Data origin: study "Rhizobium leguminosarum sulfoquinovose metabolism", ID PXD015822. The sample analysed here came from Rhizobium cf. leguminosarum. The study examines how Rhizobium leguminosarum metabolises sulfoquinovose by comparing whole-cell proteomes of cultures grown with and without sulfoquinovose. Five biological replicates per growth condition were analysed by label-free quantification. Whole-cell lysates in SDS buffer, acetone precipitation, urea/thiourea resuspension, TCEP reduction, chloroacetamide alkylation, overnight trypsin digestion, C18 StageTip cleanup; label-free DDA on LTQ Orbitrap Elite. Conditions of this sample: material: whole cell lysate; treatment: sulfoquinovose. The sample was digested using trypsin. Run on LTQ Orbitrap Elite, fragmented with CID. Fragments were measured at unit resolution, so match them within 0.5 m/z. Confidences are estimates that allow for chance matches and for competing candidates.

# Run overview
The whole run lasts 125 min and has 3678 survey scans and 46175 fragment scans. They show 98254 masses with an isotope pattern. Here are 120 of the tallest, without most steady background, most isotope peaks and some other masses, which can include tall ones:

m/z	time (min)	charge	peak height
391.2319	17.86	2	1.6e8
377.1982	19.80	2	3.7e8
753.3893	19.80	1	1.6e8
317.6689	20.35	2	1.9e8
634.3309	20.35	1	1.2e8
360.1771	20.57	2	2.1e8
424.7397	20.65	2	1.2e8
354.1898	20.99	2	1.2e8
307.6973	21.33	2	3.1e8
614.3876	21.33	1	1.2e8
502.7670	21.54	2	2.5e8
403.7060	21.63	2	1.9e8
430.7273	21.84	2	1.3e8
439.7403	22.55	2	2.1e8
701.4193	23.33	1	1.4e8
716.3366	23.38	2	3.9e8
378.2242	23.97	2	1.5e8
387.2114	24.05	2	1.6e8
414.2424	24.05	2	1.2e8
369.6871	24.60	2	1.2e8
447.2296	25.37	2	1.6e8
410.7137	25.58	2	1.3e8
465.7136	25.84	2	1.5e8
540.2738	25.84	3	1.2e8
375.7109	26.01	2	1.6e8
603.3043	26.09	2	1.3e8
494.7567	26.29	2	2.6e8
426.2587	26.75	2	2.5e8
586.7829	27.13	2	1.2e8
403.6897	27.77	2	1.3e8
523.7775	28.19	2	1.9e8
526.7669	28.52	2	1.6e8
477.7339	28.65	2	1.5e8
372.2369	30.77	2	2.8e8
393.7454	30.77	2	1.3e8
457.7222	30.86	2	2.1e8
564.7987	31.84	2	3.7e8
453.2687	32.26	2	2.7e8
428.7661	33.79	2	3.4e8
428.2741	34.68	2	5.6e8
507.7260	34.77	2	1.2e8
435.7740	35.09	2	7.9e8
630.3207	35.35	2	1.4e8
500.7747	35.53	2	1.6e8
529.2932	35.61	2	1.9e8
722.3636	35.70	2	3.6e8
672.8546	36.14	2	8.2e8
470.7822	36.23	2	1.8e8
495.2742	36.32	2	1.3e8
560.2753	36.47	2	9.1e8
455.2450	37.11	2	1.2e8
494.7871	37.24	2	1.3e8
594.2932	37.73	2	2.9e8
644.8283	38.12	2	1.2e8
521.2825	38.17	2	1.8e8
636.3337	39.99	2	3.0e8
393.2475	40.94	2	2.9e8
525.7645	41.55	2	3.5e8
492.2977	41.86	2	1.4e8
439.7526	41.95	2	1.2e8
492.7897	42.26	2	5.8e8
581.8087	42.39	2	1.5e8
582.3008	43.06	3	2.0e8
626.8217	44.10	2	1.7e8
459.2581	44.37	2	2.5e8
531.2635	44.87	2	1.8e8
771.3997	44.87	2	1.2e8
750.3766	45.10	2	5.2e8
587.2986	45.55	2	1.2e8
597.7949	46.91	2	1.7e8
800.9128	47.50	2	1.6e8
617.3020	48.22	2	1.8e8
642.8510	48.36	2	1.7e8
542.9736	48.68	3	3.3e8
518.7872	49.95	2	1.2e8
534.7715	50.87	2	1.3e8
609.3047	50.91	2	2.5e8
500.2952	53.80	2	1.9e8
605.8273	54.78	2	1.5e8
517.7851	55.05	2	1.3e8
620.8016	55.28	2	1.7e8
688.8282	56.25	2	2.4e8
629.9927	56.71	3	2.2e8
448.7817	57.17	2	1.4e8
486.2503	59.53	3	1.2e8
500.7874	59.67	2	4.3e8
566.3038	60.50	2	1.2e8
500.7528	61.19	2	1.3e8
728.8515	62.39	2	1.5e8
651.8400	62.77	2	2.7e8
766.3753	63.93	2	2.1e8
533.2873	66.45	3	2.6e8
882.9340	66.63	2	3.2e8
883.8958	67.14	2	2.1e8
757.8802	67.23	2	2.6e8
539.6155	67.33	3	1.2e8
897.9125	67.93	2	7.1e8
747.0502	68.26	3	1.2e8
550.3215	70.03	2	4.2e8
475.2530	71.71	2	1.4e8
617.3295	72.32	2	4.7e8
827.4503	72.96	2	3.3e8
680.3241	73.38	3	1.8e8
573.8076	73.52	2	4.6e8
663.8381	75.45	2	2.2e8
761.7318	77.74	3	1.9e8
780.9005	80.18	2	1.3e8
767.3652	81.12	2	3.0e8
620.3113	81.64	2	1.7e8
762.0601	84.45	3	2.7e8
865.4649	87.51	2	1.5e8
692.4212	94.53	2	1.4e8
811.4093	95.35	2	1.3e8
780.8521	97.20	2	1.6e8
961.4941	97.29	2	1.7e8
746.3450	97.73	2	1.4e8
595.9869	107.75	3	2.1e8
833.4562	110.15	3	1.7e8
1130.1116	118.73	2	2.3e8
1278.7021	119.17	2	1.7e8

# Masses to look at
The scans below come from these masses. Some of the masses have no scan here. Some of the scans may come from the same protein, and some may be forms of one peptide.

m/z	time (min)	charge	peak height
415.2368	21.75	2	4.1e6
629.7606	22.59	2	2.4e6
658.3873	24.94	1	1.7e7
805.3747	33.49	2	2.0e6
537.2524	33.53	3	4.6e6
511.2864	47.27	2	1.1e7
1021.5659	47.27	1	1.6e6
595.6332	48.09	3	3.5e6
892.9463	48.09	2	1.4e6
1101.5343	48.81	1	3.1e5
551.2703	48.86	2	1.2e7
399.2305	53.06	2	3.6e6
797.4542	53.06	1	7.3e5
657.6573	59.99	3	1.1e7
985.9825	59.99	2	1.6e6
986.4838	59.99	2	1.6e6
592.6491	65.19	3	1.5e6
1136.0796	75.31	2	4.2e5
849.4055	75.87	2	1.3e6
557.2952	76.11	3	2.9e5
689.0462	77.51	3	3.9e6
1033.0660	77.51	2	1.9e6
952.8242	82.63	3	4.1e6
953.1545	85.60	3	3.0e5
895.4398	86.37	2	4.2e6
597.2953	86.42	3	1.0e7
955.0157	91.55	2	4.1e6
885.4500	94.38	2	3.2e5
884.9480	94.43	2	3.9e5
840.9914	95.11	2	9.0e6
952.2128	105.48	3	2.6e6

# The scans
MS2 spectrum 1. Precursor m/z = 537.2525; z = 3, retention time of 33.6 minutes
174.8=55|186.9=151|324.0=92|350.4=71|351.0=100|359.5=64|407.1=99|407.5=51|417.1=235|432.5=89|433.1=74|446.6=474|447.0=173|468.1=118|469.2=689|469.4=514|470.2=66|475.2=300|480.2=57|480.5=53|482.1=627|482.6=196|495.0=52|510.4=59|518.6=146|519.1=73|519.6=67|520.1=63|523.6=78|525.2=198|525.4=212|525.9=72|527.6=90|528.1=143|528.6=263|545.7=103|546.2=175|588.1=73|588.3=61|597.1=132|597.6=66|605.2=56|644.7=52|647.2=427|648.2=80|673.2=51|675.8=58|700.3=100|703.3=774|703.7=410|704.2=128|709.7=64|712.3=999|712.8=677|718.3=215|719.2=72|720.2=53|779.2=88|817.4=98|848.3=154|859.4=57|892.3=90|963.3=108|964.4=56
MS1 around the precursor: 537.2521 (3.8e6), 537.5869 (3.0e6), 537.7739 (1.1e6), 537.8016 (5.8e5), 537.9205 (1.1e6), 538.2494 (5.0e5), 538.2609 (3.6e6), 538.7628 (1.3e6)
Candidates: {"GEPEHGGDIATELER": "99%"}
Protein: Omega amino acid--pyruvate aminotransferase (A4A59_30820, A0A154IC03, Rhizobium leguminosarum)
Identified fragments: {"y3": 417.1, "y4": 546.2, "y5": 647.2, "y13^2": 712.3, "y13^3": 475.2, "b2": 186.9, "b8": 779.2, "b9": 892.3, "b9^2": 446.6, "b10": 963.3, "b10^2": 482.1, "b12^2": 597.1, "y4-H2O": 528.1, "y6-H2O": 700.3, "y7-H2O^2": 407.1, "y13-H2O^2": 703.3, "b11-H2O^2": 523.6, "b12-H2O^2": 588.3, "b13-H2O^2": 644.7, "y6 or b14^2": 718.3, "y5 isotope": 648.2, "b10 isotope": 964.4}

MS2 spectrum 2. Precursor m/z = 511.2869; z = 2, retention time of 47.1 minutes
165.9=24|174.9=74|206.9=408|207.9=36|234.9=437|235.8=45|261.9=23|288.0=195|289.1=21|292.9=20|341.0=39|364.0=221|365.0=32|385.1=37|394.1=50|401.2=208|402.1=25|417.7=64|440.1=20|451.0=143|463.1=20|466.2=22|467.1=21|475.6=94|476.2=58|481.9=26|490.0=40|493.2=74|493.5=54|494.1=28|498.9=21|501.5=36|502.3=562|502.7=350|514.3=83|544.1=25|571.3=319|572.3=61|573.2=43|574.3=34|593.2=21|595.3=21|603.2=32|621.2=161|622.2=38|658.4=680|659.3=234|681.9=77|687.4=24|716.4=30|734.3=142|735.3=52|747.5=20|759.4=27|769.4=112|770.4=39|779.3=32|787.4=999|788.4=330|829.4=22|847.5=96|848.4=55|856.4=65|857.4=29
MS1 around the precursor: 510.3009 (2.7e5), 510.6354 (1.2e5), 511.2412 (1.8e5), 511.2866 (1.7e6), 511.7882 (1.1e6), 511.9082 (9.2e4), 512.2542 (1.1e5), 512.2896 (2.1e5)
Candidates: {"AYESGLLIR": "99%"}
Protein: Omega amino acid--pyruvate aminotransferase (A4A59_30820, A0A154IC03, Rhizobium leguminosarum)
Identified fragments: {"y1": 174.9, "y2": 288.0, "y3": 401.2, "y4": 514.3, "y5": 571.3, "y6": 658.4, "y7": 787.4, "y8^2": 475.6, "b2": 234.9, "b3": 364.0, "b4": 451.0, "b6": 621.2, "b7": 734.3, "b8": 847.5, "y7-H2O": 769.4, "b6-H2O": 603.2, "b7-H2O": 716.4, "b8-H2O": 829.4, "a2": 206.9, "parent-H2O^2": 502.3, "b3 isotope": 365.0, "y3 isotope": 402.1, "y5 isotope": 572.3, "b6 isotope": 622.2, "y6 isotope": 659.3, "b7 isotope": 735.3, "y7 isotope": 788.4, "b8 isotope": 848.4}

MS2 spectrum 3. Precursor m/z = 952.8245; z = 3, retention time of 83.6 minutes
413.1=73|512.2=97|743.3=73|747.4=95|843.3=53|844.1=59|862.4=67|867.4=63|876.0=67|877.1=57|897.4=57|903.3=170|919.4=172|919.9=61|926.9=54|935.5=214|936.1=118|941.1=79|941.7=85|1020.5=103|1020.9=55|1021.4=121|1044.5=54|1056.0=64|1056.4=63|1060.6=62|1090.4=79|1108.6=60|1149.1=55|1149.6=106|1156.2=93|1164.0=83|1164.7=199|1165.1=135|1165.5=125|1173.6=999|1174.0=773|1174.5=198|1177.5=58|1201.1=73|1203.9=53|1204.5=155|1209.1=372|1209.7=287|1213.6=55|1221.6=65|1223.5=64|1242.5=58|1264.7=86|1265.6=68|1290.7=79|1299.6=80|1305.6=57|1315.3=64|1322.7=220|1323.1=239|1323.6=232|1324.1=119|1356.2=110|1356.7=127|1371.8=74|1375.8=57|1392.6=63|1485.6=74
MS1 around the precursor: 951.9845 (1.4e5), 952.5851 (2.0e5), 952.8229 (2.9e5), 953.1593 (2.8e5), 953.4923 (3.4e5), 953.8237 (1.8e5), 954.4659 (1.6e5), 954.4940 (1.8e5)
Candidates: {"LVDIAPEGLNHVLYTNSGSESVETALK": "90%"}
Protein: Omega amino acid--pyruvate aminotransferase (A4A59_30820, A0A154IC03, Rhizobium leguminosarum)
Identified fragments: {"y7": 747.4, "y10": 1020.5, "y12": 1221.6, "y14": 1485.6, "y14^2": 743.3, "y23^2": 1209.1, "y25^2": 1323.1, "b5": 512.2, "b13": 1371.8, "b17^2": 919.4, "b26^2": 1356.2, "y13-NH3": 1305.6, "y22-H2O^2": 1164.0}

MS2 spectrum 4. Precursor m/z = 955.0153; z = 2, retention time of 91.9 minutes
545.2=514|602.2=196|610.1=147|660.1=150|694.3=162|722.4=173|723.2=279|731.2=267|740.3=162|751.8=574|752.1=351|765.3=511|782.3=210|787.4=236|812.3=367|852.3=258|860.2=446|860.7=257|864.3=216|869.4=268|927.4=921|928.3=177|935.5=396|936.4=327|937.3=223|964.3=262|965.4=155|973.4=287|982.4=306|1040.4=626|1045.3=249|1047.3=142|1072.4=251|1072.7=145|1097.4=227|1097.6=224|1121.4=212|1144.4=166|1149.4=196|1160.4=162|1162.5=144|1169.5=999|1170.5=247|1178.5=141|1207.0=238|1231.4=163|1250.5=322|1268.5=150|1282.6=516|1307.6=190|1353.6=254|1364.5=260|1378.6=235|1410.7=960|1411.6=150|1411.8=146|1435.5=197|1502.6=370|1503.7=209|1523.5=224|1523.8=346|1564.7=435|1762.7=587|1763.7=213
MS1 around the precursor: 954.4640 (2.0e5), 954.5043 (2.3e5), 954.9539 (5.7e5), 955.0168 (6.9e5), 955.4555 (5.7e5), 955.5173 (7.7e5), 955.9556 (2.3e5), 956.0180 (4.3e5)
Candidates: {"NTGLIGAIELDPIAGEPTK": "99%"}
Protein: Omega amino acid--pyruvate aminotransferase (A4A59_30820, A0A154IC03, Rhizobium leguminosarum)
Identified fragments: {"y6": 602.2, "y8": 812.3, "y9": 927.4, "y10": 1040.4, "y11": 1169.5, "y12": 1282.6, "y13": 1353.6, "y14": 1410.7, "y15": 1523.8, "b8": 740.3, "b9": 869.4, "b10": 982.4, "b11": 1097.4, "b13": 1307.6, "b14": 1378.6, "b16": 1564.7, "b18": 1762.7, "b8-H2O": 722.4, "b8-NH3": 723.2, "b9-NH3": 852.3, "y9 isotope": 928.3, "y11 isotope": 1170.5, "y14 isotope": 1411.6, "b18 isotope": 1763.7}

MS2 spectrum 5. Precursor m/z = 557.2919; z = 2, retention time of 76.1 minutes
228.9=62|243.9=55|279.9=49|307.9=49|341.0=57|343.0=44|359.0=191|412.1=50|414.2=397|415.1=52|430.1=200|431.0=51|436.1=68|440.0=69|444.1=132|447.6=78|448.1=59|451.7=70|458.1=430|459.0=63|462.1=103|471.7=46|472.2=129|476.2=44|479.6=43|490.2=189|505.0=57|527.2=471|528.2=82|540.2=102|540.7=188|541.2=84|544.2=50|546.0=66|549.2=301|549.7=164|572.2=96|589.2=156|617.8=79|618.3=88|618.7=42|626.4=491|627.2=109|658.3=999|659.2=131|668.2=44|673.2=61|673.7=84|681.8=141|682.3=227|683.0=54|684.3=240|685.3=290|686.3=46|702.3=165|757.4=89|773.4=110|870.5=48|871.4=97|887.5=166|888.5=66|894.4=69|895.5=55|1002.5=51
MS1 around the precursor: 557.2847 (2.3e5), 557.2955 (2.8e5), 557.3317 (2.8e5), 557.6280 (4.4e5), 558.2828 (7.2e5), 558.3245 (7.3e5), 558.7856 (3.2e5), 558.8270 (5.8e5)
Candidates: unidentified

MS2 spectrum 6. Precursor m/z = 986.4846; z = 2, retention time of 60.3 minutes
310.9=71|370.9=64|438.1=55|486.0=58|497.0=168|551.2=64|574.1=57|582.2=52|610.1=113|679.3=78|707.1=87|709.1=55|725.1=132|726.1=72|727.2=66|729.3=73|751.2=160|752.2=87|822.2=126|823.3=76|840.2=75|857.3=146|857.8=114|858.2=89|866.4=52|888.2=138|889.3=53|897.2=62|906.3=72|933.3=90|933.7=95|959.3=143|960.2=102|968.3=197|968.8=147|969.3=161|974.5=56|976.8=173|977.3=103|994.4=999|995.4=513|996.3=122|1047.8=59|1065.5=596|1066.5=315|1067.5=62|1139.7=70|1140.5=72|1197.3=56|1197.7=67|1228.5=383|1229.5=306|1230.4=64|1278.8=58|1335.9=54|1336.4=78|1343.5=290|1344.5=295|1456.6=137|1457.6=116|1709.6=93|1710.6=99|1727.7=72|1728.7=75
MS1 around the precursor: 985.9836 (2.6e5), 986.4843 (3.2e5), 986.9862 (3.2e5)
Candidates: {"EQAGELDYAPAFQLGHPK as its M+1 isotope": "99%"}
Protein: Omega amino acid--pyruvate aminotransferase (A4A59_30820, A0A154IC03, Rhizobium leguminosarum)
Identified fragments: {"y4": 438.1, "y5": 551.2, "y6": 679.3, "y9": 994.4, "y10": 1065.5, "y11": 1228.5, "y12": 1343.5, "y13": 1456.6, "y13^2": 729.3, "y15^2": 822.2, "y16^2": 857.3, "b8": 906.3, "b9": 977.3, "b16": 1727.7, "b3-H2O": 310.9, "b5-H2O": 497.0, "b6-H2O": 610.1, "b7-H2O": 725.1, "b8-H2O": 888.2, "b9-H2O": 959.3, "b16-H2O": 1709.6, "parent-H2O^2": 976.8, "b9-H2O isotope": 960.2, "y9 isotope": 995.4, "y10 isotope": 1066.5, "y11 isotope": 1229.5, "y12 isotope": 1344.5, "y13 isotope": 1457.6, "b16-H2O isotope": 1710.6, "b16 isotope": 1728.7}

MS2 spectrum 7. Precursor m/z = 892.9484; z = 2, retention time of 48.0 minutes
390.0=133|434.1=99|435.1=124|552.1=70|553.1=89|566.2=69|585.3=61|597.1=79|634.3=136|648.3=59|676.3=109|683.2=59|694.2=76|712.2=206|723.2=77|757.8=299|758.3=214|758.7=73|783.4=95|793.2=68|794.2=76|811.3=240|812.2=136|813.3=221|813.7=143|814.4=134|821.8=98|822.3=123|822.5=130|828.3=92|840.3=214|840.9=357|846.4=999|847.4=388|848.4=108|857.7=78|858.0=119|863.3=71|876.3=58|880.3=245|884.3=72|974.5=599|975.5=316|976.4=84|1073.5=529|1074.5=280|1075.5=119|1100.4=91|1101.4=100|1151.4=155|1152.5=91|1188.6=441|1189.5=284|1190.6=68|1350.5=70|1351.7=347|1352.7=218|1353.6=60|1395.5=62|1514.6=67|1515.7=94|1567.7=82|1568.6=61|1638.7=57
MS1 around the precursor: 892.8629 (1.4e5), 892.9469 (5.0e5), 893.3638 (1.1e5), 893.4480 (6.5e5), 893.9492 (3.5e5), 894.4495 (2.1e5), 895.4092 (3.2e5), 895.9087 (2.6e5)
Candidates: {"AAQYYDVKPDMITAAK": "99%"}
Protein: Omega amino acid--pyruvate aminotransferase (A4A59_30820, A0A154IC03, Rhizobium leguminosarum)
Identified fragments: {"y4": 390.0, "y6": 634.3, "y8": 846.4, "y9": 974.5, "y10": 1073.5, "y11": 1188.6, "y12": 1351.7, "y12^2": 676.3, "y13": 1514.6, "y13^2": 757.8, "y14^2": 821.8, "b4": 434.1, "b5": 597.1, "b6": 712.2, "b7": 811.3, "b10": 1151.4, "b12": 1395.5, "b14": 1567.7, "b15": 1638.7, "y8-H2O": 828.3, "b6-H2O": 694.2, "b7-H2O": 793.2, "b7-NH3": 794.2, "a7": 783.4, "b7 isotope": 812.2, "y8 isotope": 847.4, "y9 isotope": 975.5, "y10 isotope": 1074.5, "b10 isotope": 1152.5, "y11 isotope": 1189.5, "y12 isotope": 1352.7, "b14 isotope": 1568.6}

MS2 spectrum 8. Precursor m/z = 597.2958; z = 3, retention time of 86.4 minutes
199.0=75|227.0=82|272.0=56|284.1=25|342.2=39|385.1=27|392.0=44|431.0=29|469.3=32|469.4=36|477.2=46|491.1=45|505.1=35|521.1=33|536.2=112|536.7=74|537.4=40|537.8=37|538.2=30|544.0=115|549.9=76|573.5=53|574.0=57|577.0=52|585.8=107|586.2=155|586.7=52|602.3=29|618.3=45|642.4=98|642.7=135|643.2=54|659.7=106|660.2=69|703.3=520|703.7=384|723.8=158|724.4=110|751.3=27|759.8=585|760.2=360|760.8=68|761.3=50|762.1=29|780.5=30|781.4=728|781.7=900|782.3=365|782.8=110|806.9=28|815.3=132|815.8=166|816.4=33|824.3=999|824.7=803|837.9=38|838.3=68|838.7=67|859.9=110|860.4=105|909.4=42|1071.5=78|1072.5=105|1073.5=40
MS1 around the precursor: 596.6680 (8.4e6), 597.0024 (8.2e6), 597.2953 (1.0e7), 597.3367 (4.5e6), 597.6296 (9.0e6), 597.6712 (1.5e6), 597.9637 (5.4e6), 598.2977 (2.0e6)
Candidates: {"AAELSDYWADALHSLK": "99%"}
Protein: Omega amino acid--pyruvate aminotransferase (A4A59_30820, A0A154IC03, Rhizobium leguminosarum)
Identified fragments: {"y10^2": 602.3, "y11^2": 659.7, "y12^2": 703.3, "y13^2": 759.8, "y14^2": 824.3, "y15^2": 859.9, "b3": 272.0, "b4": 385.1, "y14-H2O^2": 815.3}

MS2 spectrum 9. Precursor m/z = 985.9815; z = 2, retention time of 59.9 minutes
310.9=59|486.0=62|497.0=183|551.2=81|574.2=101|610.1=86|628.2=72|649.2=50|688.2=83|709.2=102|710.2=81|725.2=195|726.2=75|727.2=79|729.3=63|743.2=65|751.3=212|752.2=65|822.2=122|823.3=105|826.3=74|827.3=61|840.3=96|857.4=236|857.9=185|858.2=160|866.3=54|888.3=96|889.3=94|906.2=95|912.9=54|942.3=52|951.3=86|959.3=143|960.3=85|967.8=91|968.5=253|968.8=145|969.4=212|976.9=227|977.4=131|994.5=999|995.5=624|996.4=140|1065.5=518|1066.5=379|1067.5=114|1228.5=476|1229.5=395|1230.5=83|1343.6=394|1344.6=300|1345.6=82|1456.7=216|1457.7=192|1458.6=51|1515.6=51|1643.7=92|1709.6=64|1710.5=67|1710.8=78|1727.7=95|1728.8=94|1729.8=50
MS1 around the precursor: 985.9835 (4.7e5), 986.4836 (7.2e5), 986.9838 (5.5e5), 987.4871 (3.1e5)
Candidates: {"EQAGELDYAPAFQLGHPK": "99%"}
Protein: Omega amino acid--pyruvate aminotransferase (A4A59_30820, A0A154IC03, Rhizobium leguminosarum)
Identified fragments: {"y5": 551.2, "y7": 826.3, "y9": 994.5, "y10": 1065.5, "y11": 1228.5, "y12": 1343.6, "y13": 1456.7, "y15^2": 822.2, "y16^2": 857.4, "b6": 628.2, "b7": 743.2, "b8": 906.2, "b9": 977.4, "b16": 1727.7, "b5-H2O": 497.0, "b6-H2O": 610.1, "b7-H2O": 725.2, "b8-H2O": 888.3, "b9-H2O": 959.3, "b14-H2O": 1515.6, "b16-H2O": 1709.6, "b16-NH3": 1710.8, "parent-H2O^2": 976.9, "y9 isotope": 995.5, "y10 isotope": 1066.5, "y11 isotope": 1229.5, "y12 isotope": 1344.6, "y13 isotope": 1457.7, "b16-H2O isotope": 1710.5, "b16 isotope": 1728.8}

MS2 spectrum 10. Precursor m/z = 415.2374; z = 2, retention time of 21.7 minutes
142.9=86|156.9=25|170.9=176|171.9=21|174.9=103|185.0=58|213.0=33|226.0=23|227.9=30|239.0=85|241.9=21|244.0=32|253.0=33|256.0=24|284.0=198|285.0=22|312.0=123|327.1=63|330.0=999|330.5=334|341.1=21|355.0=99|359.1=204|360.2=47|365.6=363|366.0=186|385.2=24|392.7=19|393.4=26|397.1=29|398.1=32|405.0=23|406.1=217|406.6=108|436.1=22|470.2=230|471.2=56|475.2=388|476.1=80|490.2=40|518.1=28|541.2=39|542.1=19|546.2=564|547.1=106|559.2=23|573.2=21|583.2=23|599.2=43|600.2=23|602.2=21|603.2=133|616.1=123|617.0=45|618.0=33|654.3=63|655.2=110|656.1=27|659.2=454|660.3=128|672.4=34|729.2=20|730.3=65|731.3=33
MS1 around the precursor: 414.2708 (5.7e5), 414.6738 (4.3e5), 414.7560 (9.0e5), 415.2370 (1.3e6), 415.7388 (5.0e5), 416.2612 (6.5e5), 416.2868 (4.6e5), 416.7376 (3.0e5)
Candidates: {"VALAYHR": "99%"}
Protein: Omega amino acid--pyruvate aminotransferase (A4A59_30820, A0A154IC03, Rhizobium leguminosarum)
Identified fragments: {"y1": 174.9, "y2": 312.0, "y3": 475.2, "y4": 546.2, "y5": 659.2, "y5^2": 330.0, "y6": 730.3, "y6^2": 365.6, "b2": 170.9, "b3": 284.0, "b4": 355.0, "b5": 518.1, "b6": 655.2, "y1-H2O": 156.9, "a2": 142.9, "a3": 256.0, "a4": 327.1, "a5": 490.2, "parent-H2O^2": 406.1, "y3 isotope": 476.1, "y4 isotope": 547.1, "b6 isotope": 656.1, "y5 isotope": 660.3, "y6 isotope": 731.3}

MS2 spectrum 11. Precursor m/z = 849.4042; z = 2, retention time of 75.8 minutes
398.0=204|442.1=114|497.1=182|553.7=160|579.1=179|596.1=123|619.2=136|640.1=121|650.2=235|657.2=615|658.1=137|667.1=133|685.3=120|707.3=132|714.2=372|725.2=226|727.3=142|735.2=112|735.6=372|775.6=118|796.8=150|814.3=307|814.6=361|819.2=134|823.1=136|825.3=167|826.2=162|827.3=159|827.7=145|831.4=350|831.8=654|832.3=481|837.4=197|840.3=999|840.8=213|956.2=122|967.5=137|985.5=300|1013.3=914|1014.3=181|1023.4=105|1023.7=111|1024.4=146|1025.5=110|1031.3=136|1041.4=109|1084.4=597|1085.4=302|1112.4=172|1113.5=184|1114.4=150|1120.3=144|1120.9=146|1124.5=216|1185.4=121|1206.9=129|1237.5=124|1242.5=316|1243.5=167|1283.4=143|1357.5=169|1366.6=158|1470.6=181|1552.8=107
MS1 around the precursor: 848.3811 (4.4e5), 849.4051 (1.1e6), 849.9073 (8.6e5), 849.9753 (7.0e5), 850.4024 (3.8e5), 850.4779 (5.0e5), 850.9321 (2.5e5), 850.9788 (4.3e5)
Candidates: {"QVLDGTAGLWC[Carbamidomethyl]VNAGH": "99%"}
Protein: Omega amino acid--pyruvate aminotransferase (A4A59_30820, A0A154IC03, Rhizobium leguminosarum)
Identified fragments: {"y4": 398.0, "y5": 497.1, "y6": 657.2, "y8": 956.2, "y9": 1013.3, "y10": 1084.4, "y11": 1185.4, "y12": 1242.5, "y13": 1357.5, "y14": 1470.6, "y14^2": 735.6, "b7": 685.3, "b10": 1041.4, "y6-NH3": 640.1, "y7-H2O": 825.3, "b6-H2O": 596.1, "b7-H2O": 667.1, "b8-NH3": 725.2, "b9-H2O": 837.4, "b10-H2O": 1023.4, "b10-NH3": 1024.4, "b12-NH3": 1283.4, "parent-H2O^2": 840.3, "y6 isotope": 658.1, "y9 isotope": 1014.3, "b10-NH3 isotope": 1025.5, "y10 isotope": 1085.4, "y12 isotope": 1243.5}

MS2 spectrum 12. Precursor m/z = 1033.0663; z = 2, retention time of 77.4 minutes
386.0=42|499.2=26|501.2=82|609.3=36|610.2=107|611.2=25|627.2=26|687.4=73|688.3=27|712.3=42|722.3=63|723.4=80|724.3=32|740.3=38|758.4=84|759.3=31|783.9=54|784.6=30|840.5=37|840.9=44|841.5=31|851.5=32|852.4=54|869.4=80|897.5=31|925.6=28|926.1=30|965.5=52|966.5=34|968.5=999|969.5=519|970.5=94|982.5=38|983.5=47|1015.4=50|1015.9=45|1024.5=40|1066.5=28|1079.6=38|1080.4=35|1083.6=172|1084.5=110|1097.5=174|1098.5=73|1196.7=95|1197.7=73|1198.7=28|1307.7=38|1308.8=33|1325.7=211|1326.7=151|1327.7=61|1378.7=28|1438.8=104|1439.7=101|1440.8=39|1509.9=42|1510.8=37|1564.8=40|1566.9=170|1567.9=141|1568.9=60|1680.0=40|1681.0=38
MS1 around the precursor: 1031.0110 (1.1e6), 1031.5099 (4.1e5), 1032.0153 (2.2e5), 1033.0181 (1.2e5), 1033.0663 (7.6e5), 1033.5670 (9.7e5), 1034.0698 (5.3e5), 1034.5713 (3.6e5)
Relative to scan 4, the neutral mass is about 156.10 Da heavier. Recurring here: that scan's b9, b10, b11, b14 and b16. Moved by the same mass: that scan's y6 to 758.4 (y7 here), y8 to 968.5 (y9 here), y9 to 1083.6 (y10 here), y10 to 1196.7 (y11 here), y11 to 1325.7 (y12 here).
Candidates: {"NTGLIGAIELDPIAGEPTKR": "99%"}
Protein: Omega amino acid--pyruvate aminotransferase (A4A59_30820, A0A154IC03, Rhizobium leguminosarum)
Identified fragments: {"y4": 501.2, "y6": 687.4, "y7": 758.4, "y9": 968.5, "y10": 1083.6, "y11": 1196.7, "y12": 1325.7, "y13": 1438.8, "y14": 1509.9, "y15": 1566.9, "y15^2": 783.9, "y16": 1680.0, "y16^2": 840.5, "y18^2": 925.6, "b5": 499.2, "b7": 627.2, "b9": 869.4, "b10": 982.5, "b11": 1097.5, "b14": 1378.7, "b16": 1564.8, "y10-NH3": 1066.5, "b7-H2O": 609.3, "b7-NH3": 610.2, "b8-H2O": 722.3, "b8-NH3": 723.4, "b9-H2O": 851.5, "b9-NH3": 852.4, "b10-NH3": 965.5, "b11-H2O": 1079.6, "b7-NH3 isotope": 611.2, "y6 isotope": 688.3, "b8-NH3 isotope": 724.3, "y7 isotope": 759.3, "b10-NH3 isotope": 966.5, "y9 isotope": 969.5, "y10 isotope": 1084.5, "b11 isotope": 1098.5, "y11 isotope": 1197.7, "y12 isotope": 1326.7, "y13 isotope": 1439.7, "y14 isotope": 1510.8, "y15 isotope": 1567.9, "y16 isotope": 1681.0}

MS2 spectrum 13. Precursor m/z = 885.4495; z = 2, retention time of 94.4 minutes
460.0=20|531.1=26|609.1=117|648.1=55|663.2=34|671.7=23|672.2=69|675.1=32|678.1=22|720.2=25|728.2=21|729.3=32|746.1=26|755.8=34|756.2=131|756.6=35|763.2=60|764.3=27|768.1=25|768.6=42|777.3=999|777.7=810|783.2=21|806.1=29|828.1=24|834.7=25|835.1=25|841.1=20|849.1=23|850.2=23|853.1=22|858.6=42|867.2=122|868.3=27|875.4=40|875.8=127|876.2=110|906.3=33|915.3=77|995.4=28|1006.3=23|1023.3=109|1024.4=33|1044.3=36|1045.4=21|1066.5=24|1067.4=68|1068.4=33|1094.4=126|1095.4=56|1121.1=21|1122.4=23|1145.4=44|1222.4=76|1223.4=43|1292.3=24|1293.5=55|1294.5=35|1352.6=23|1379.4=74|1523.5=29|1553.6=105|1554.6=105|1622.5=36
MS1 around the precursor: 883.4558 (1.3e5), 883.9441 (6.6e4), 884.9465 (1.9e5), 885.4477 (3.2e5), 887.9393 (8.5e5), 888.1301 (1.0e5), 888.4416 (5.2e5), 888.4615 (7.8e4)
Candidates: {"SQPYAQAFLDSMAIVK as its M+1 isotope": "99%"}
Protein: ABC transporter substrate-binding protein (A4A59_26715, A0A154IDG2, Rhizobium leguminosarum)
Identified fragments: {"y6": 648.1, "y7": 763.2, "y9": 1023.3, "y10": 1094.4, "y11": 1222.4, "y12": 1293.5, "y14": 1553.6, "y14^2": 777.3, "b6": 675.1, "b14": 1523.5, "b15": 1622.5, "b7-H2O": 728.2, "parent-H2O^2": 875.8, "y7 isotope": 764.3, "y9 isotope": 1024.4, "y10 isotope": 1095.4, "y11 isotope": 1223.4, "y12 isotope": 1294.5, "y14 isotope": 1554.6}

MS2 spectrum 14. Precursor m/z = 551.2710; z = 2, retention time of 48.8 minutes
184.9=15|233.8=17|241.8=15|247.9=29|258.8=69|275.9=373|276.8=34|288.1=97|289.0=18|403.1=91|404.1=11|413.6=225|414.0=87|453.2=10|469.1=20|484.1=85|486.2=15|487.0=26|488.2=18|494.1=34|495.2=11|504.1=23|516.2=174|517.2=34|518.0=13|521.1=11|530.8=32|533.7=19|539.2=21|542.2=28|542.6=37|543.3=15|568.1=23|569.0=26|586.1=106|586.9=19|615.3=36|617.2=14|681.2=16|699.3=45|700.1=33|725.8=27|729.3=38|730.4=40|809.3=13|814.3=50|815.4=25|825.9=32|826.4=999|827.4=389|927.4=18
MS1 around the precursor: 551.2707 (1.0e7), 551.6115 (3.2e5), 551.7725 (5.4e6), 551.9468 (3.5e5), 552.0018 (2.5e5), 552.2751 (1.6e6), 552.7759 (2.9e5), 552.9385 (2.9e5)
Candidates: {"DC[Carbamidomethyl]PNVIDIR": "99%"}
Protein: Omega amino acid--pyruvate aminotransferase (A4A59_30820, A0A154IC03, Rhizobium leguminosarum)
Identified fragments: {"y2": 288.1, "y3": 403.1, "y4": 516.2, "y5": 615.3, "y6": 729.3, "y7": 826.4, "y7^2": 413.6, "b2": 275.9, "b4": 487.0, "b5": 586.1, "b6": 699.3, "b7": 814.3, "b5-H2O": 568.1, "b5-NH3": 569.0, "a2": 247.9, "parent-H2O^2": 542.2, "y3 isotope": 404.1, "y4 isotope": 517.2, "b5 isotope": 586.9, "b7 isotope": 815.4, "y7 isotope": 827.4}

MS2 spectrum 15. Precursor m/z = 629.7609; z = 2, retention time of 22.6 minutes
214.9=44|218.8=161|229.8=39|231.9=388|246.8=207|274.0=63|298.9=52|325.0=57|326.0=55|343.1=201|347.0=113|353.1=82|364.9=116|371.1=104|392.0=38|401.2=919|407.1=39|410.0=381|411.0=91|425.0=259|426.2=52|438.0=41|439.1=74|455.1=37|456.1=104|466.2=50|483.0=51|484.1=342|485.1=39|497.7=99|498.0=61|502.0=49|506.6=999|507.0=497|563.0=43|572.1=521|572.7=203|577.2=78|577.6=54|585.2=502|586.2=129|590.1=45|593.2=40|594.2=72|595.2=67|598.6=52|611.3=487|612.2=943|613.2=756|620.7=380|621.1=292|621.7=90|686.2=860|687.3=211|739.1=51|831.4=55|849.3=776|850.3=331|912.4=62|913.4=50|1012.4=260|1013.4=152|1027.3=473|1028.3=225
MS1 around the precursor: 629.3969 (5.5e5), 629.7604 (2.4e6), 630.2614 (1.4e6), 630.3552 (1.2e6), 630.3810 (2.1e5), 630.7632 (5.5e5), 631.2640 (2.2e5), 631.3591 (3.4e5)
Candidates: {"DMYYTTHDGR": "99%"}
Protein: Omega amino acid--pyruvate aminotransferase (A4A59_30820, A0A154IC03, Rhizobium leguminosarum)
Identified fragments: {"y2": 231.9, "y3": 347.0, "y4": 484.1, "y5": 585.2, "y6": 686.2, "y7": 849.3, "y7^2": 425.0, "y8": 1012.4, "y8^2": 506.6, "y9^2": 572.1, "b2": 246.8, "b3": 410.0, "b7": 912.4, "b8": 1027.3, "y7-H2O": 831.4, "y8-H2O^2": 497.7, "b3-H2O": 392.0, "a2": 218.8, "parent-H2O^2": 620.7, "b3 isotope": 411.0, "y4 isotope": 485.1, "y5 isotope": 586.2, "y6 isotope": 687.3, "y7 isotope": 850.3, "y8 isotope": 1013.4, "b8 isotope": 1028.3}

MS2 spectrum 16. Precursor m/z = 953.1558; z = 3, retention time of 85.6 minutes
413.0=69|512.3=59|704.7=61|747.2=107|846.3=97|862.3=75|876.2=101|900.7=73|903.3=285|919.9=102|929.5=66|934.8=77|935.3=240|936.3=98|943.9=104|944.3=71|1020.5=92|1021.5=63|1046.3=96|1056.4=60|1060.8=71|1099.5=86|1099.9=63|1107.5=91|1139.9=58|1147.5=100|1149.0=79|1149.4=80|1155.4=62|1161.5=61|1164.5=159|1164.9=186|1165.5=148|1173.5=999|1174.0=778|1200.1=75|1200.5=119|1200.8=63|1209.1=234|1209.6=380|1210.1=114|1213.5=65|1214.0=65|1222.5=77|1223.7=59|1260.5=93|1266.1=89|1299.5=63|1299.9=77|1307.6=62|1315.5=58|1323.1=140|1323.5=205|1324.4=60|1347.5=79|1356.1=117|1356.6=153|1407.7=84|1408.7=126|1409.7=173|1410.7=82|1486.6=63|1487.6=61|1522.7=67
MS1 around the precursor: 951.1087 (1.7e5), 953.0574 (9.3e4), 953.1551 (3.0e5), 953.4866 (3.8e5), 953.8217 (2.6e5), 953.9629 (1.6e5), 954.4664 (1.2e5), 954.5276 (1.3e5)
Relative to scan 3, this peptide measures about 0.99 Da heavier. Recurring here: scan 3's b5, b17^2, b26^2, y7, y10, y23^2 and y25^2.
Candidates: {"LVDIAPEGLNHVLYTN[Deamidated]SGSESVETALK": "98%"}
Protein: Omega amino acid--pyruvate aminotransferase (A4A59_30820, A0A154IC03, Rhizobium leguminosarum)
Identified fragments: {"y7": 747.2, "y10": 1020.5, "y11": 1107.5, "y12": 1222.5, "y13": 1323.5, "y14": 1486.6, "y22^2": 1173.5, "y23^2": 1209.6, "y24^2": 1266.1, "y25^2": 1323.1, "b5": 512.3, "b17^2": 919.9, "b21^2": 1099.5, "b22^2": 1149.0, "b23^2": 1213.5, "b25^2": 1299.5, "b26^2": 1356.6, "y22-H2O^2": 1164.5, "y23-H2O^2": 1200.1, "b22-H2O^2": 1139.9, "y8 or b16^2": 876.2, "y10 isotope": 1021.5, "y13 isotope": 1324.4, "y14 isotope": 1487.6}

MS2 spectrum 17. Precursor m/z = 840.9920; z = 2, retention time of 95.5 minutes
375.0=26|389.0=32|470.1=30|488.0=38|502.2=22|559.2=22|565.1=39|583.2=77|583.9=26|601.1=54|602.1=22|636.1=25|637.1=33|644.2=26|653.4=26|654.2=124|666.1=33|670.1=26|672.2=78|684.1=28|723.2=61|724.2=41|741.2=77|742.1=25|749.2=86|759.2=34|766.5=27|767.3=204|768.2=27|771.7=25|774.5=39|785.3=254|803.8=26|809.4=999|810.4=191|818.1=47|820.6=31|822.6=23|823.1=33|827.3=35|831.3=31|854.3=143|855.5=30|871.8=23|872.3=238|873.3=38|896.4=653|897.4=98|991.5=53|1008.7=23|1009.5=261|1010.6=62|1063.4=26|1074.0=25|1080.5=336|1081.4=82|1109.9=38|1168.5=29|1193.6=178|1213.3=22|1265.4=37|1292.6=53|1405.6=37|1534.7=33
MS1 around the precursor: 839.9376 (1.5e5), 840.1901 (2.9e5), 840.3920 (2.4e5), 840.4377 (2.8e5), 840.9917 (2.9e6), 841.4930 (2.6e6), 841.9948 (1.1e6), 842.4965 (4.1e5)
Candidates: {"TTGDIIALSPPLIIEK": "99%"}
Protein: Omega amino acid--pyruvate aminotransferase (A4A59_30820, A0A154IC03, Rhizobium leguminosarum)
Identified fragments: {"y3": 389.0, "y4": 502.2, "y7": 809.4, "y8": 896.4, "y9": 1009.5, "y10": 1080.5, "y11": 1193.6, "b4": 375.0, "b5": 488.0, "b6": 601.1, "b7": 672.2, "b8": 785.3, "b9": 872.3, "b13": 1292.6, "b14": 1405.6, "b15": 1534.7, "y9-H2O": 991.5, "y10-NH3": 1063.4, "b5-H2O": 470.1, "b6-H2O": 583.2, "b7-H2O": 654.2, "b8-H2O": 767.3, "b9-H2O": 854.3, "a7": 644.2, "b6 isotope": 602.1, "b8-H2O isotope": 768.2, "y7 isotope": 810.4, "b9-H2O isotope": 855.5, "b9 isotope": 873.3, "y8 isotope": 897.4, "y9 isotope": 1010.6, "y10 isotope": 1081.4}

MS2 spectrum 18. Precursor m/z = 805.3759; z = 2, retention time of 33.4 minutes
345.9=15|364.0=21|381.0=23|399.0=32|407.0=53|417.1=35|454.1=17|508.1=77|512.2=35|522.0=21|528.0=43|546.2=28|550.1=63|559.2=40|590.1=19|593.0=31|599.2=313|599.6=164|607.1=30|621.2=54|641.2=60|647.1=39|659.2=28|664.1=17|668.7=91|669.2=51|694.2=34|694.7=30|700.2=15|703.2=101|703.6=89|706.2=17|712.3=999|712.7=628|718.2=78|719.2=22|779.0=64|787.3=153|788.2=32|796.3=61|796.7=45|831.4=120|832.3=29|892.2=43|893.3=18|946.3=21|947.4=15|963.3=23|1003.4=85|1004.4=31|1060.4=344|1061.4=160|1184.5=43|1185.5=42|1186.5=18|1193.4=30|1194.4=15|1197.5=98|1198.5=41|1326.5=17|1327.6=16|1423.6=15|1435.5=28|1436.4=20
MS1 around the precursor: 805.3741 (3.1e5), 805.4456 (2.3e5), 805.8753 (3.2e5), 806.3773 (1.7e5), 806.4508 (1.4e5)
The same neutral mass as scan 1, in a different charge state and at about the same time. Recurring here: scan 1's b8, b9, b10, y3, y4 and y13^2.
Candidates: {"GEPEHGGDIATELER": "99%"}
Protein: Omega amino acid--pyruvate aminotransferase (A4A59_30820, A0A154IC03, Rhizobium leguminosarum)
Identified fragments: {"y3": 417.1, "y4": 546.2, "y6": 718.2, "y7": 831.4, "y9": 1003.4, "y10": 1060.4, "y11": 1197.5, "y11^2": 599.2, "y13^2": 712.3, "b5": 550.1, "b6": 607.1, "b7": 664.1, "b8": 779.0, "b9": 892.2, "b10": 963.3, "b12": 1193.4, "b14": 1435.5, "y13-H2O^2": 703.2, "parent-H2O^2": 796.3, "y6 isotope": 719.2, "y7 isotope": 832.3, "b9 isotope": 893.3, "y9 isotope": 1004.4, "y10 isotope": 1061.4, "b12 isotope": 1194.4, "y11 isotope": 1198.5, "b14 isotope": 1436.4}

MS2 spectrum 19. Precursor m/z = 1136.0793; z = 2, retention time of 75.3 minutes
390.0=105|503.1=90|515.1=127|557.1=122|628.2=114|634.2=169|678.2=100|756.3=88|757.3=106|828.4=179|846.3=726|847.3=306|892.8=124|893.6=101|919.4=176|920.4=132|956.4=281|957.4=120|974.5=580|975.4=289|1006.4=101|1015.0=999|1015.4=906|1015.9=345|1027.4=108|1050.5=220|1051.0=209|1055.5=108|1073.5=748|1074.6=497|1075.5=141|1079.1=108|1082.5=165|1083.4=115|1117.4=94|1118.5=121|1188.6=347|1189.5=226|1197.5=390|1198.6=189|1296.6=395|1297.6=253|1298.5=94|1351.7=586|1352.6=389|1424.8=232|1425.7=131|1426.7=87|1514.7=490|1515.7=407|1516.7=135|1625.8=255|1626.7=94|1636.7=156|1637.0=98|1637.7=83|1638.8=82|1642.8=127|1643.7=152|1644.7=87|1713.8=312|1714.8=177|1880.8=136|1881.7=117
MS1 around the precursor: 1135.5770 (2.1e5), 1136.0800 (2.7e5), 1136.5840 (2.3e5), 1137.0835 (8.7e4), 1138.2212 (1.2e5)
Candidates: {"LGAPFAAQYYDVKPDMITAAK as its M+1 isotope": "99%"}
Protein: Omega amino acid--pyruvate aminotransferase (A4A59_30820, A0A154IC03, Rhizobium leguminosarum)
Identified fragments: {"y6": 634.2, "y8": 846.3, "y9": 974.5, "y10": 1073.5, "y11": 1188.6, "y12": 1351.7, "y13": 1514.7, "y14": 1642.8, "y15": 1713.8, "y18^2": 1015.0, "y19^2": 1050.5, "y20^2": 1079.1, "b7": 628.2, "b8": 756.3, "b9": 919.4, "b10": 1082.5, "b11": 1197.5, "b12": 1296.6, "b13": 1424.8, "b15": 1636.7, "b17": 1880.8, "y8-H2O": 828.4, "y10-H2O": 1055.5, "y14-NH3": 1625.8, "y8 isotope": 847.3, "b9 isotope": 920.4, "y9 isotope": 975.4, "y10 isotope": 1074.6, "b10 isotope": 1083.4, "y11 isotope": 1189.5, "b11 isotope": 1198.6, "b12 isotope": 1297.6, "y12 isotope": 1352.6, "b13 isotope": 1425.7, "y13 isotope": 1515.7, "y14-NH3 isotope": 1626.7, "y14 isotope": 1643.7, "y15 isotope": 1714.8, "b17 isotope": 1881.7}

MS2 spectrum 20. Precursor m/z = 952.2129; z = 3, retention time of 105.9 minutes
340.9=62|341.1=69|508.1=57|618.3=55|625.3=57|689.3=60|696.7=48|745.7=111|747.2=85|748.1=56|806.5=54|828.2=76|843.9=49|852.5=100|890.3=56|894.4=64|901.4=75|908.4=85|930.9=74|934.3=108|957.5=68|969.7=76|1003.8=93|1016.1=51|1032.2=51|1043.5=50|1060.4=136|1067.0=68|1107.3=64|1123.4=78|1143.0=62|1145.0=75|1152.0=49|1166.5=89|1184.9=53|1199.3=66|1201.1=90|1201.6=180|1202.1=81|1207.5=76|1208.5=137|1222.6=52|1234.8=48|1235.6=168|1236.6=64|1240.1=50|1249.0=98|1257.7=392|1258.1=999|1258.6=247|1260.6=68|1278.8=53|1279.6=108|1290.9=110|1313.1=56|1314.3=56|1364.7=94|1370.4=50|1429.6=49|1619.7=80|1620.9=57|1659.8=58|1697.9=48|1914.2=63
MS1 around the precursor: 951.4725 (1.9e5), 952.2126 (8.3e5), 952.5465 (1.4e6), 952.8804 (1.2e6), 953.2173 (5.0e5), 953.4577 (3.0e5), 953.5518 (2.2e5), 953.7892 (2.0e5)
Candidates: {"IVTLHDASTVAAVIVEPVAGSTGVLIPPK": "90%"}
Protein: Omega amino acid--pyruvate aminotransferase (A4A59_30820, A0A154IC03, Rhizobium leguminosarum)
Identified fragments: {"y3": 341.1, "y13": 1235.6, "y13^2": 618.3, "y14": 1364.7, "b13": 1278.8, "b15^2": 745.7, "b16": 1619.7, "b18^2": 908.4, "b21^2": 1016.1, "b25^2": 1201.6, "b26^2": 1258.1, "y8-H2O": 806.5, "y9-NH3": 894.4, "b13-H2O": 1260.6, "y13 isotope": 1236.6, "b16 isotope": 1620.9}

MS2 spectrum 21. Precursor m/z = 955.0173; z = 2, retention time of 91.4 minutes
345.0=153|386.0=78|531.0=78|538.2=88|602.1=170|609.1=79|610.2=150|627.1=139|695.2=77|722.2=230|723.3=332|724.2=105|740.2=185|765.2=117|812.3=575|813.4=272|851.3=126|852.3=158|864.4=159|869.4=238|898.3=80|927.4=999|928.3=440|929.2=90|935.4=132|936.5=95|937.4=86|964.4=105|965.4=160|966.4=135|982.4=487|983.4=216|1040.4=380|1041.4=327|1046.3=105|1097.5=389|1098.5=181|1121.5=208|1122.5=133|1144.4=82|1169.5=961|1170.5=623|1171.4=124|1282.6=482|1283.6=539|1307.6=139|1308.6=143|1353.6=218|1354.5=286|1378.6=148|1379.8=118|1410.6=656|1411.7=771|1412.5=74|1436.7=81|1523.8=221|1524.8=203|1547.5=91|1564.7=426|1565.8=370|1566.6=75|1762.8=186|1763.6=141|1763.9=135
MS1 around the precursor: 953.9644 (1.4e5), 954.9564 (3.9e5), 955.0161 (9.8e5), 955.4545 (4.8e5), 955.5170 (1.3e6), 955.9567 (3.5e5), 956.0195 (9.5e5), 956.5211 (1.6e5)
The same precursor as scan 4. Recurring here: that scan's y8, y9, y10, y11, y12, y13, y14 and y15.
Candidates: {"NTGLIGAIELDPIAGEPTK": "99%"}
Protein: Omega amino acid--pyruvate aminotransferase (A4A59_30820, A0A154IC03, Rhizobium leguminosarum)
Identified fragments: {"y3": 345.0, "y5": 531.0, "y6": 602.1, "y8": 812.3, "y9": 927.4, "y10": 1040.4, "y11": 1169.5, "y12": 1282.6, "y13": 1353.6, "y14": 1410.6, "y15": 1523.8, "b4": 386.0, "b7": 627.1, "b8": 740.2, "b9": 869.4, "b10": 982.4, "b11": 1097.5, "b13": 1307.6, "b14": 1378.6, "b16": 1564.7, "b18": 1762.8, "b6-H2O": 538.2, "b7-H2O": 609.1, "b7-NH3": 610.2, "b8-H2O": 722.2, "b8-NH3": 723.3, "b9-H2O": 851.3, "b9-NH3": 852.3, "b10-H2O": 964.4, "b10-NH3": 965.4, "b8-NH3 isotope": 724.2, "y8 isotope": 813.4, "y9 isotope": 928.3, "b10 isotope": 983.4, "b11 isotope": 1098.5, "y11 isotope": 1170.5, "b13 isotope": 1308.6, "b14 isotope": 1379.8, "y15 isotope": 1524.8, "b16 isotope": 1565.8, "b18 isotope": 1763.6}

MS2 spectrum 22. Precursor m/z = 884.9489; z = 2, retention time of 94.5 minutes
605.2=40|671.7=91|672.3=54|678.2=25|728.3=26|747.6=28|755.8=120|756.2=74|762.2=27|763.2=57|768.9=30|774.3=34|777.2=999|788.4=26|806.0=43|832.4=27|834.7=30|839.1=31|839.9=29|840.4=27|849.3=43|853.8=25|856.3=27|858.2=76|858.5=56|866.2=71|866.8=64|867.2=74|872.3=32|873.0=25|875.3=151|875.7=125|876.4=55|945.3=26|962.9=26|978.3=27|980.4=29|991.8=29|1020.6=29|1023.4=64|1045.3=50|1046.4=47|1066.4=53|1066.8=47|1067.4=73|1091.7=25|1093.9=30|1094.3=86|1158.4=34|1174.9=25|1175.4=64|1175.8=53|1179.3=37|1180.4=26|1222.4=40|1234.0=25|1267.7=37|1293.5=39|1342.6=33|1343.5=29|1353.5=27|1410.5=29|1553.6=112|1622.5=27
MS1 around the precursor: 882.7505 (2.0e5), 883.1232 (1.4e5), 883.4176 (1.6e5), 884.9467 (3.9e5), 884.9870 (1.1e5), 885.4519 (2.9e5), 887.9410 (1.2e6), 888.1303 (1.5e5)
Candidates: {"SQPYAQAFLDSMAIVK": "99%"}
Protein: ABC transporter substrate-binding protein (A4A59_26715, A0A154IDG2, Rhizobium leguminosarum)
Identified fragments: {"y7": 763.2, "y9": 1023.4, "y10": 1094.3, "y11": 1222.4, "y12": 1293.5, "y14": 1553.6, "y14^2": 777.2, "b13": 1410.5, "b7-H2O": 728.3, "b8-H2O": 875.3, "parent-H2O^2": 875.7}

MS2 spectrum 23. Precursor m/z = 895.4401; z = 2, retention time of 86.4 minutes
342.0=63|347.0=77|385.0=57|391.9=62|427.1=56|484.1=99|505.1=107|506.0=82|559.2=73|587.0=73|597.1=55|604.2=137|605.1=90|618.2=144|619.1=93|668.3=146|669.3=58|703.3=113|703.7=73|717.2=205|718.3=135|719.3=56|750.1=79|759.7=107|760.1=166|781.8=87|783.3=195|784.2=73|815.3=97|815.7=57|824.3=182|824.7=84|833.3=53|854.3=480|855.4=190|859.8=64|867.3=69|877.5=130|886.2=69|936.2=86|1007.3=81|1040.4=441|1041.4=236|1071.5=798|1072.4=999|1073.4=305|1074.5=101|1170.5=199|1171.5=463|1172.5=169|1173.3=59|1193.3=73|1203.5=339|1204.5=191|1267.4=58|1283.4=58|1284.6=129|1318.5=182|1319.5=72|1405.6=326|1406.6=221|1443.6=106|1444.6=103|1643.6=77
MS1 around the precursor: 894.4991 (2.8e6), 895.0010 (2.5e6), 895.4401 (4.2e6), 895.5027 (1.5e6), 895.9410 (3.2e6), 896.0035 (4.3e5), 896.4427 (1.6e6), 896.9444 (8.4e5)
The same neutral mass as scan 8, at another charge and at about the same time. Recurring here: that scan's b4, y12^2, y13^2, y14^2 and y15^2.
Candidates: {"AAELSDYWADALHSLK": "99%"}
Protein: Omega amino acid--pyruvate aminotransferase (A4A59_30820, A0A154IC03, Rhizobium leguminosarum)
Identified fragments: {"y3": 347.0, "y4": 484.1, "y6": 668.3, "y7": 783.3, "y8": 854.3, "y9": 1040.4, "y10": 1203.5, "y11": 1318.5, "y12": 1405.6, "y12^2": 703.3, "y13^2": 759.7, "y14^2": 824.3, "y15^2": 859.8, "b4": 385.0, "b6": 587.0, "b7": 750.1, "b8": 936.2, "b9": 1007.3, "b11": 1193.3, "b13": 1443.6, "b15": 1643.6, "y14-H2O^2": 815.3, "a6": 559.2, "y6 isotope": 669.3, "y7 isotope": 784.2, "y8 isotope": 855.4, "y9 isotope": 1041.4, "y10 isotope": 1204.5, "y11 isotope": 1319.5, "y12 isotope": 1406.6, "b13 isotope": 1444.6}

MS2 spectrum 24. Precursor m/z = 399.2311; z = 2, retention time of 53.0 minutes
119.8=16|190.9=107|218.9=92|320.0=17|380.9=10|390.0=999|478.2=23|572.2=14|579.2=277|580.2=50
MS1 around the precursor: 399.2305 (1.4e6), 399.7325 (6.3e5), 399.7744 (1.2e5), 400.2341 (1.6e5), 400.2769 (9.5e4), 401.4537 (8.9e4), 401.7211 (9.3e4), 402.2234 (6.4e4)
Candidates: {"AFTAFLK": "90%"}
Protein: Omega amino acid--pyruvate aminotransferase (A4A59_30820, A0A154IC03, Rhizobium leguminosarum)
Identified fragments: {"y4": 478.2, "y5": 579.2, "b2": 218.9, "b3": 320.0, "a2": 190.9, "parent-H2O^2": 390.0, "y5 isotope": 580.2}

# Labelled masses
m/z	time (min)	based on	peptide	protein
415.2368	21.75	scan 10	VALAYHR	Omega amino acid--pyruvate aminotransferase (A0A154IC03)
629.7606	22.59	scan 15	DMYYTTHDGR	Omega amino acid--pyruvate aminotransferase (A0A154IC03)
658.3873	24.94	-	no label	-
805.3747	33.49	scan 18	GEPEHGGDIATELER	Omega amino acid--pyruvate aminotransferase (A0A154IC03)
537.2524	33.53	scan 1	GEPEHGGDIATELER	Omega amino acid--pyruvate aminotransferase (A0A154IC03)
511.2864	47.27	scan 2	AYESGLLIR	Omega amino acid--pyruvate aminotransferase (A0A154IC03)
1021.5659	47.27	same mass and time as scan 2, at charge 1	AYESGLLIR	Omega amino acid--pyruvate aminotransferase (A0A154IC03)
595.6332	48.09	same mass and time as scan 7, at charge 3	AAQYYDVKPDMITAAK	Omega amino acid--pyruvate aminotransferase (A0A154IC03)
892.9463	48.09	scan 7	AAQYYDVKPDMITAAK	Omega amino acid--pyruvate aminotransferase (A0A154IC03)
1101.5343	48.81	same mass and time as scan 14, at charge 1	DC[Carbamidomethyl]PNVIDIR	Omega amino acid--pyruvate aminotransferase (A0A154IC03)
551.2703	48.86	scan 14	DC[Carbamidomethyl]PNVIDIR	Omega amino acid--pyruvate aminotransferase (A0A154IC03)
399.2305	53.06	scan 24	AFTAFLK	Omega amino acid--pyruvate aminotransferase (A0A154IC03)
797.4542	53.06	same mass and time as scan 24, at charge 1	AFTAFLK	Omega amino acid--pyruvate aminotransferase (A0A154IC03)
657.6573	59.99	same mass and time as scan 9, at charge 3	EQAGELDYAPAFQLGHPK	Omega amino acid--pyruvate aminotransferase (A0A154IC03)
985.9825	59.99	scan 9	EQAGELDYAPAFQLGHPK	Omega amino acid--pyruvate aminotransferase (A0A154IC03)
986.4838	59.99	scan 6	EQAGELDYAPAFQLGHPK as its M+1 isotope	Omega amino acid--pyruvate aminotransferase (A0A154IC03)
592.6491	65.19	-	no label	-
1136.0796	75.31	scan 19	LGAPFAAQYYDVKPDMITAAK as its M+1 isotope	Omega amino acid--pyruvate aminotransferase (A0A154IC03)
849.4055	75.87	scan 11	QVLDGTAGLWC[Carbamidomethyl]VNAGH	Omega amino acid--pyruvate aminotransferase (A0A154IC03)
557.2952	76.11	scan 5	no label	-
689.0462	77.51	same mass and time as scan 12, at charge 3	NTGLIGAIELDPIAGEPTKR	Omega amino acid--pyruvate aminotransferase (A0A154IC03)
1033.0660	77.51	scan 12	NTGLIGAIELDPIAGEPTKR	Omega amino acid--pyruvate aminotransferase (A0A154IC03)
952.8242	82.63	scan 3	LVDIAPEGLNHVLYTNSGSESVETALK	Omega amino acid--pyruvate aminotransferase (A0A154IC03)
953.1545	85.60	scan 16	LVDIAPEGLNHVLYTN[Deamidated]SGSESVETALK	Omega amino acid--pyruvate aminotransferase (A0A154IC03)
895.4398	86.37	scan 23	AAELSDYWADALHSLK	Omega amino acid--pyruvate aminotransferase (A0A154IC03)
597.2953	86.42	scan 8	AAELSDYWADALHSLK	Omega amino acid--pyruvate aminotransferase (A0A154IC03)
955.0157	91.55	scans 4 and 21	NTGLIGAIELDPIAGEPTK	Omega amino acid--pyruvate aminotransferase (A0A154IC03)
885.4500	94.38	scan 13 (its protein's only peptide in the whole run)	SQPYAQAFLDSMAIVK as its M+1 isotope	ABC transporter substrate-binding protein (A0A154IDG2) (rests on one peptide)
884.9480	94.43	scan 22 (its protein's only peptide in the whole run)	SQPYAQAFLDSMAIVK	ABC transporter substrate-binding protein (A0A154IDG2) (rests on one peptide)
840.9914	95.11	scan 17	TTGDIIALSPPLIIEK	Omega amino acid--pyruvate aminotransferase (A0A154IC03)
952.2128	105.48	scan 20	IVTLHDASTVAAVIVEPVAGSTGVLIPPK	Omega amino acid--pyruvate aminotransferase (A0A154IC03)

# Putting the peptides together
- Scans 1, 2, 3, 4, 6, 7, 8, 9, 10, 11, 12, 14, 15, 16, 17, 18, 19, 20, 21, 23 and 24: 16 peptides of Omega amino acid--pyruvate aminotransferase (A4A59_30820, A0A154IC03, Rhizobium leguminosarum). These scans cover residues 36-61, 72-89, 97-130, 191-234, 263-283 and 347-423 of its 441 residues.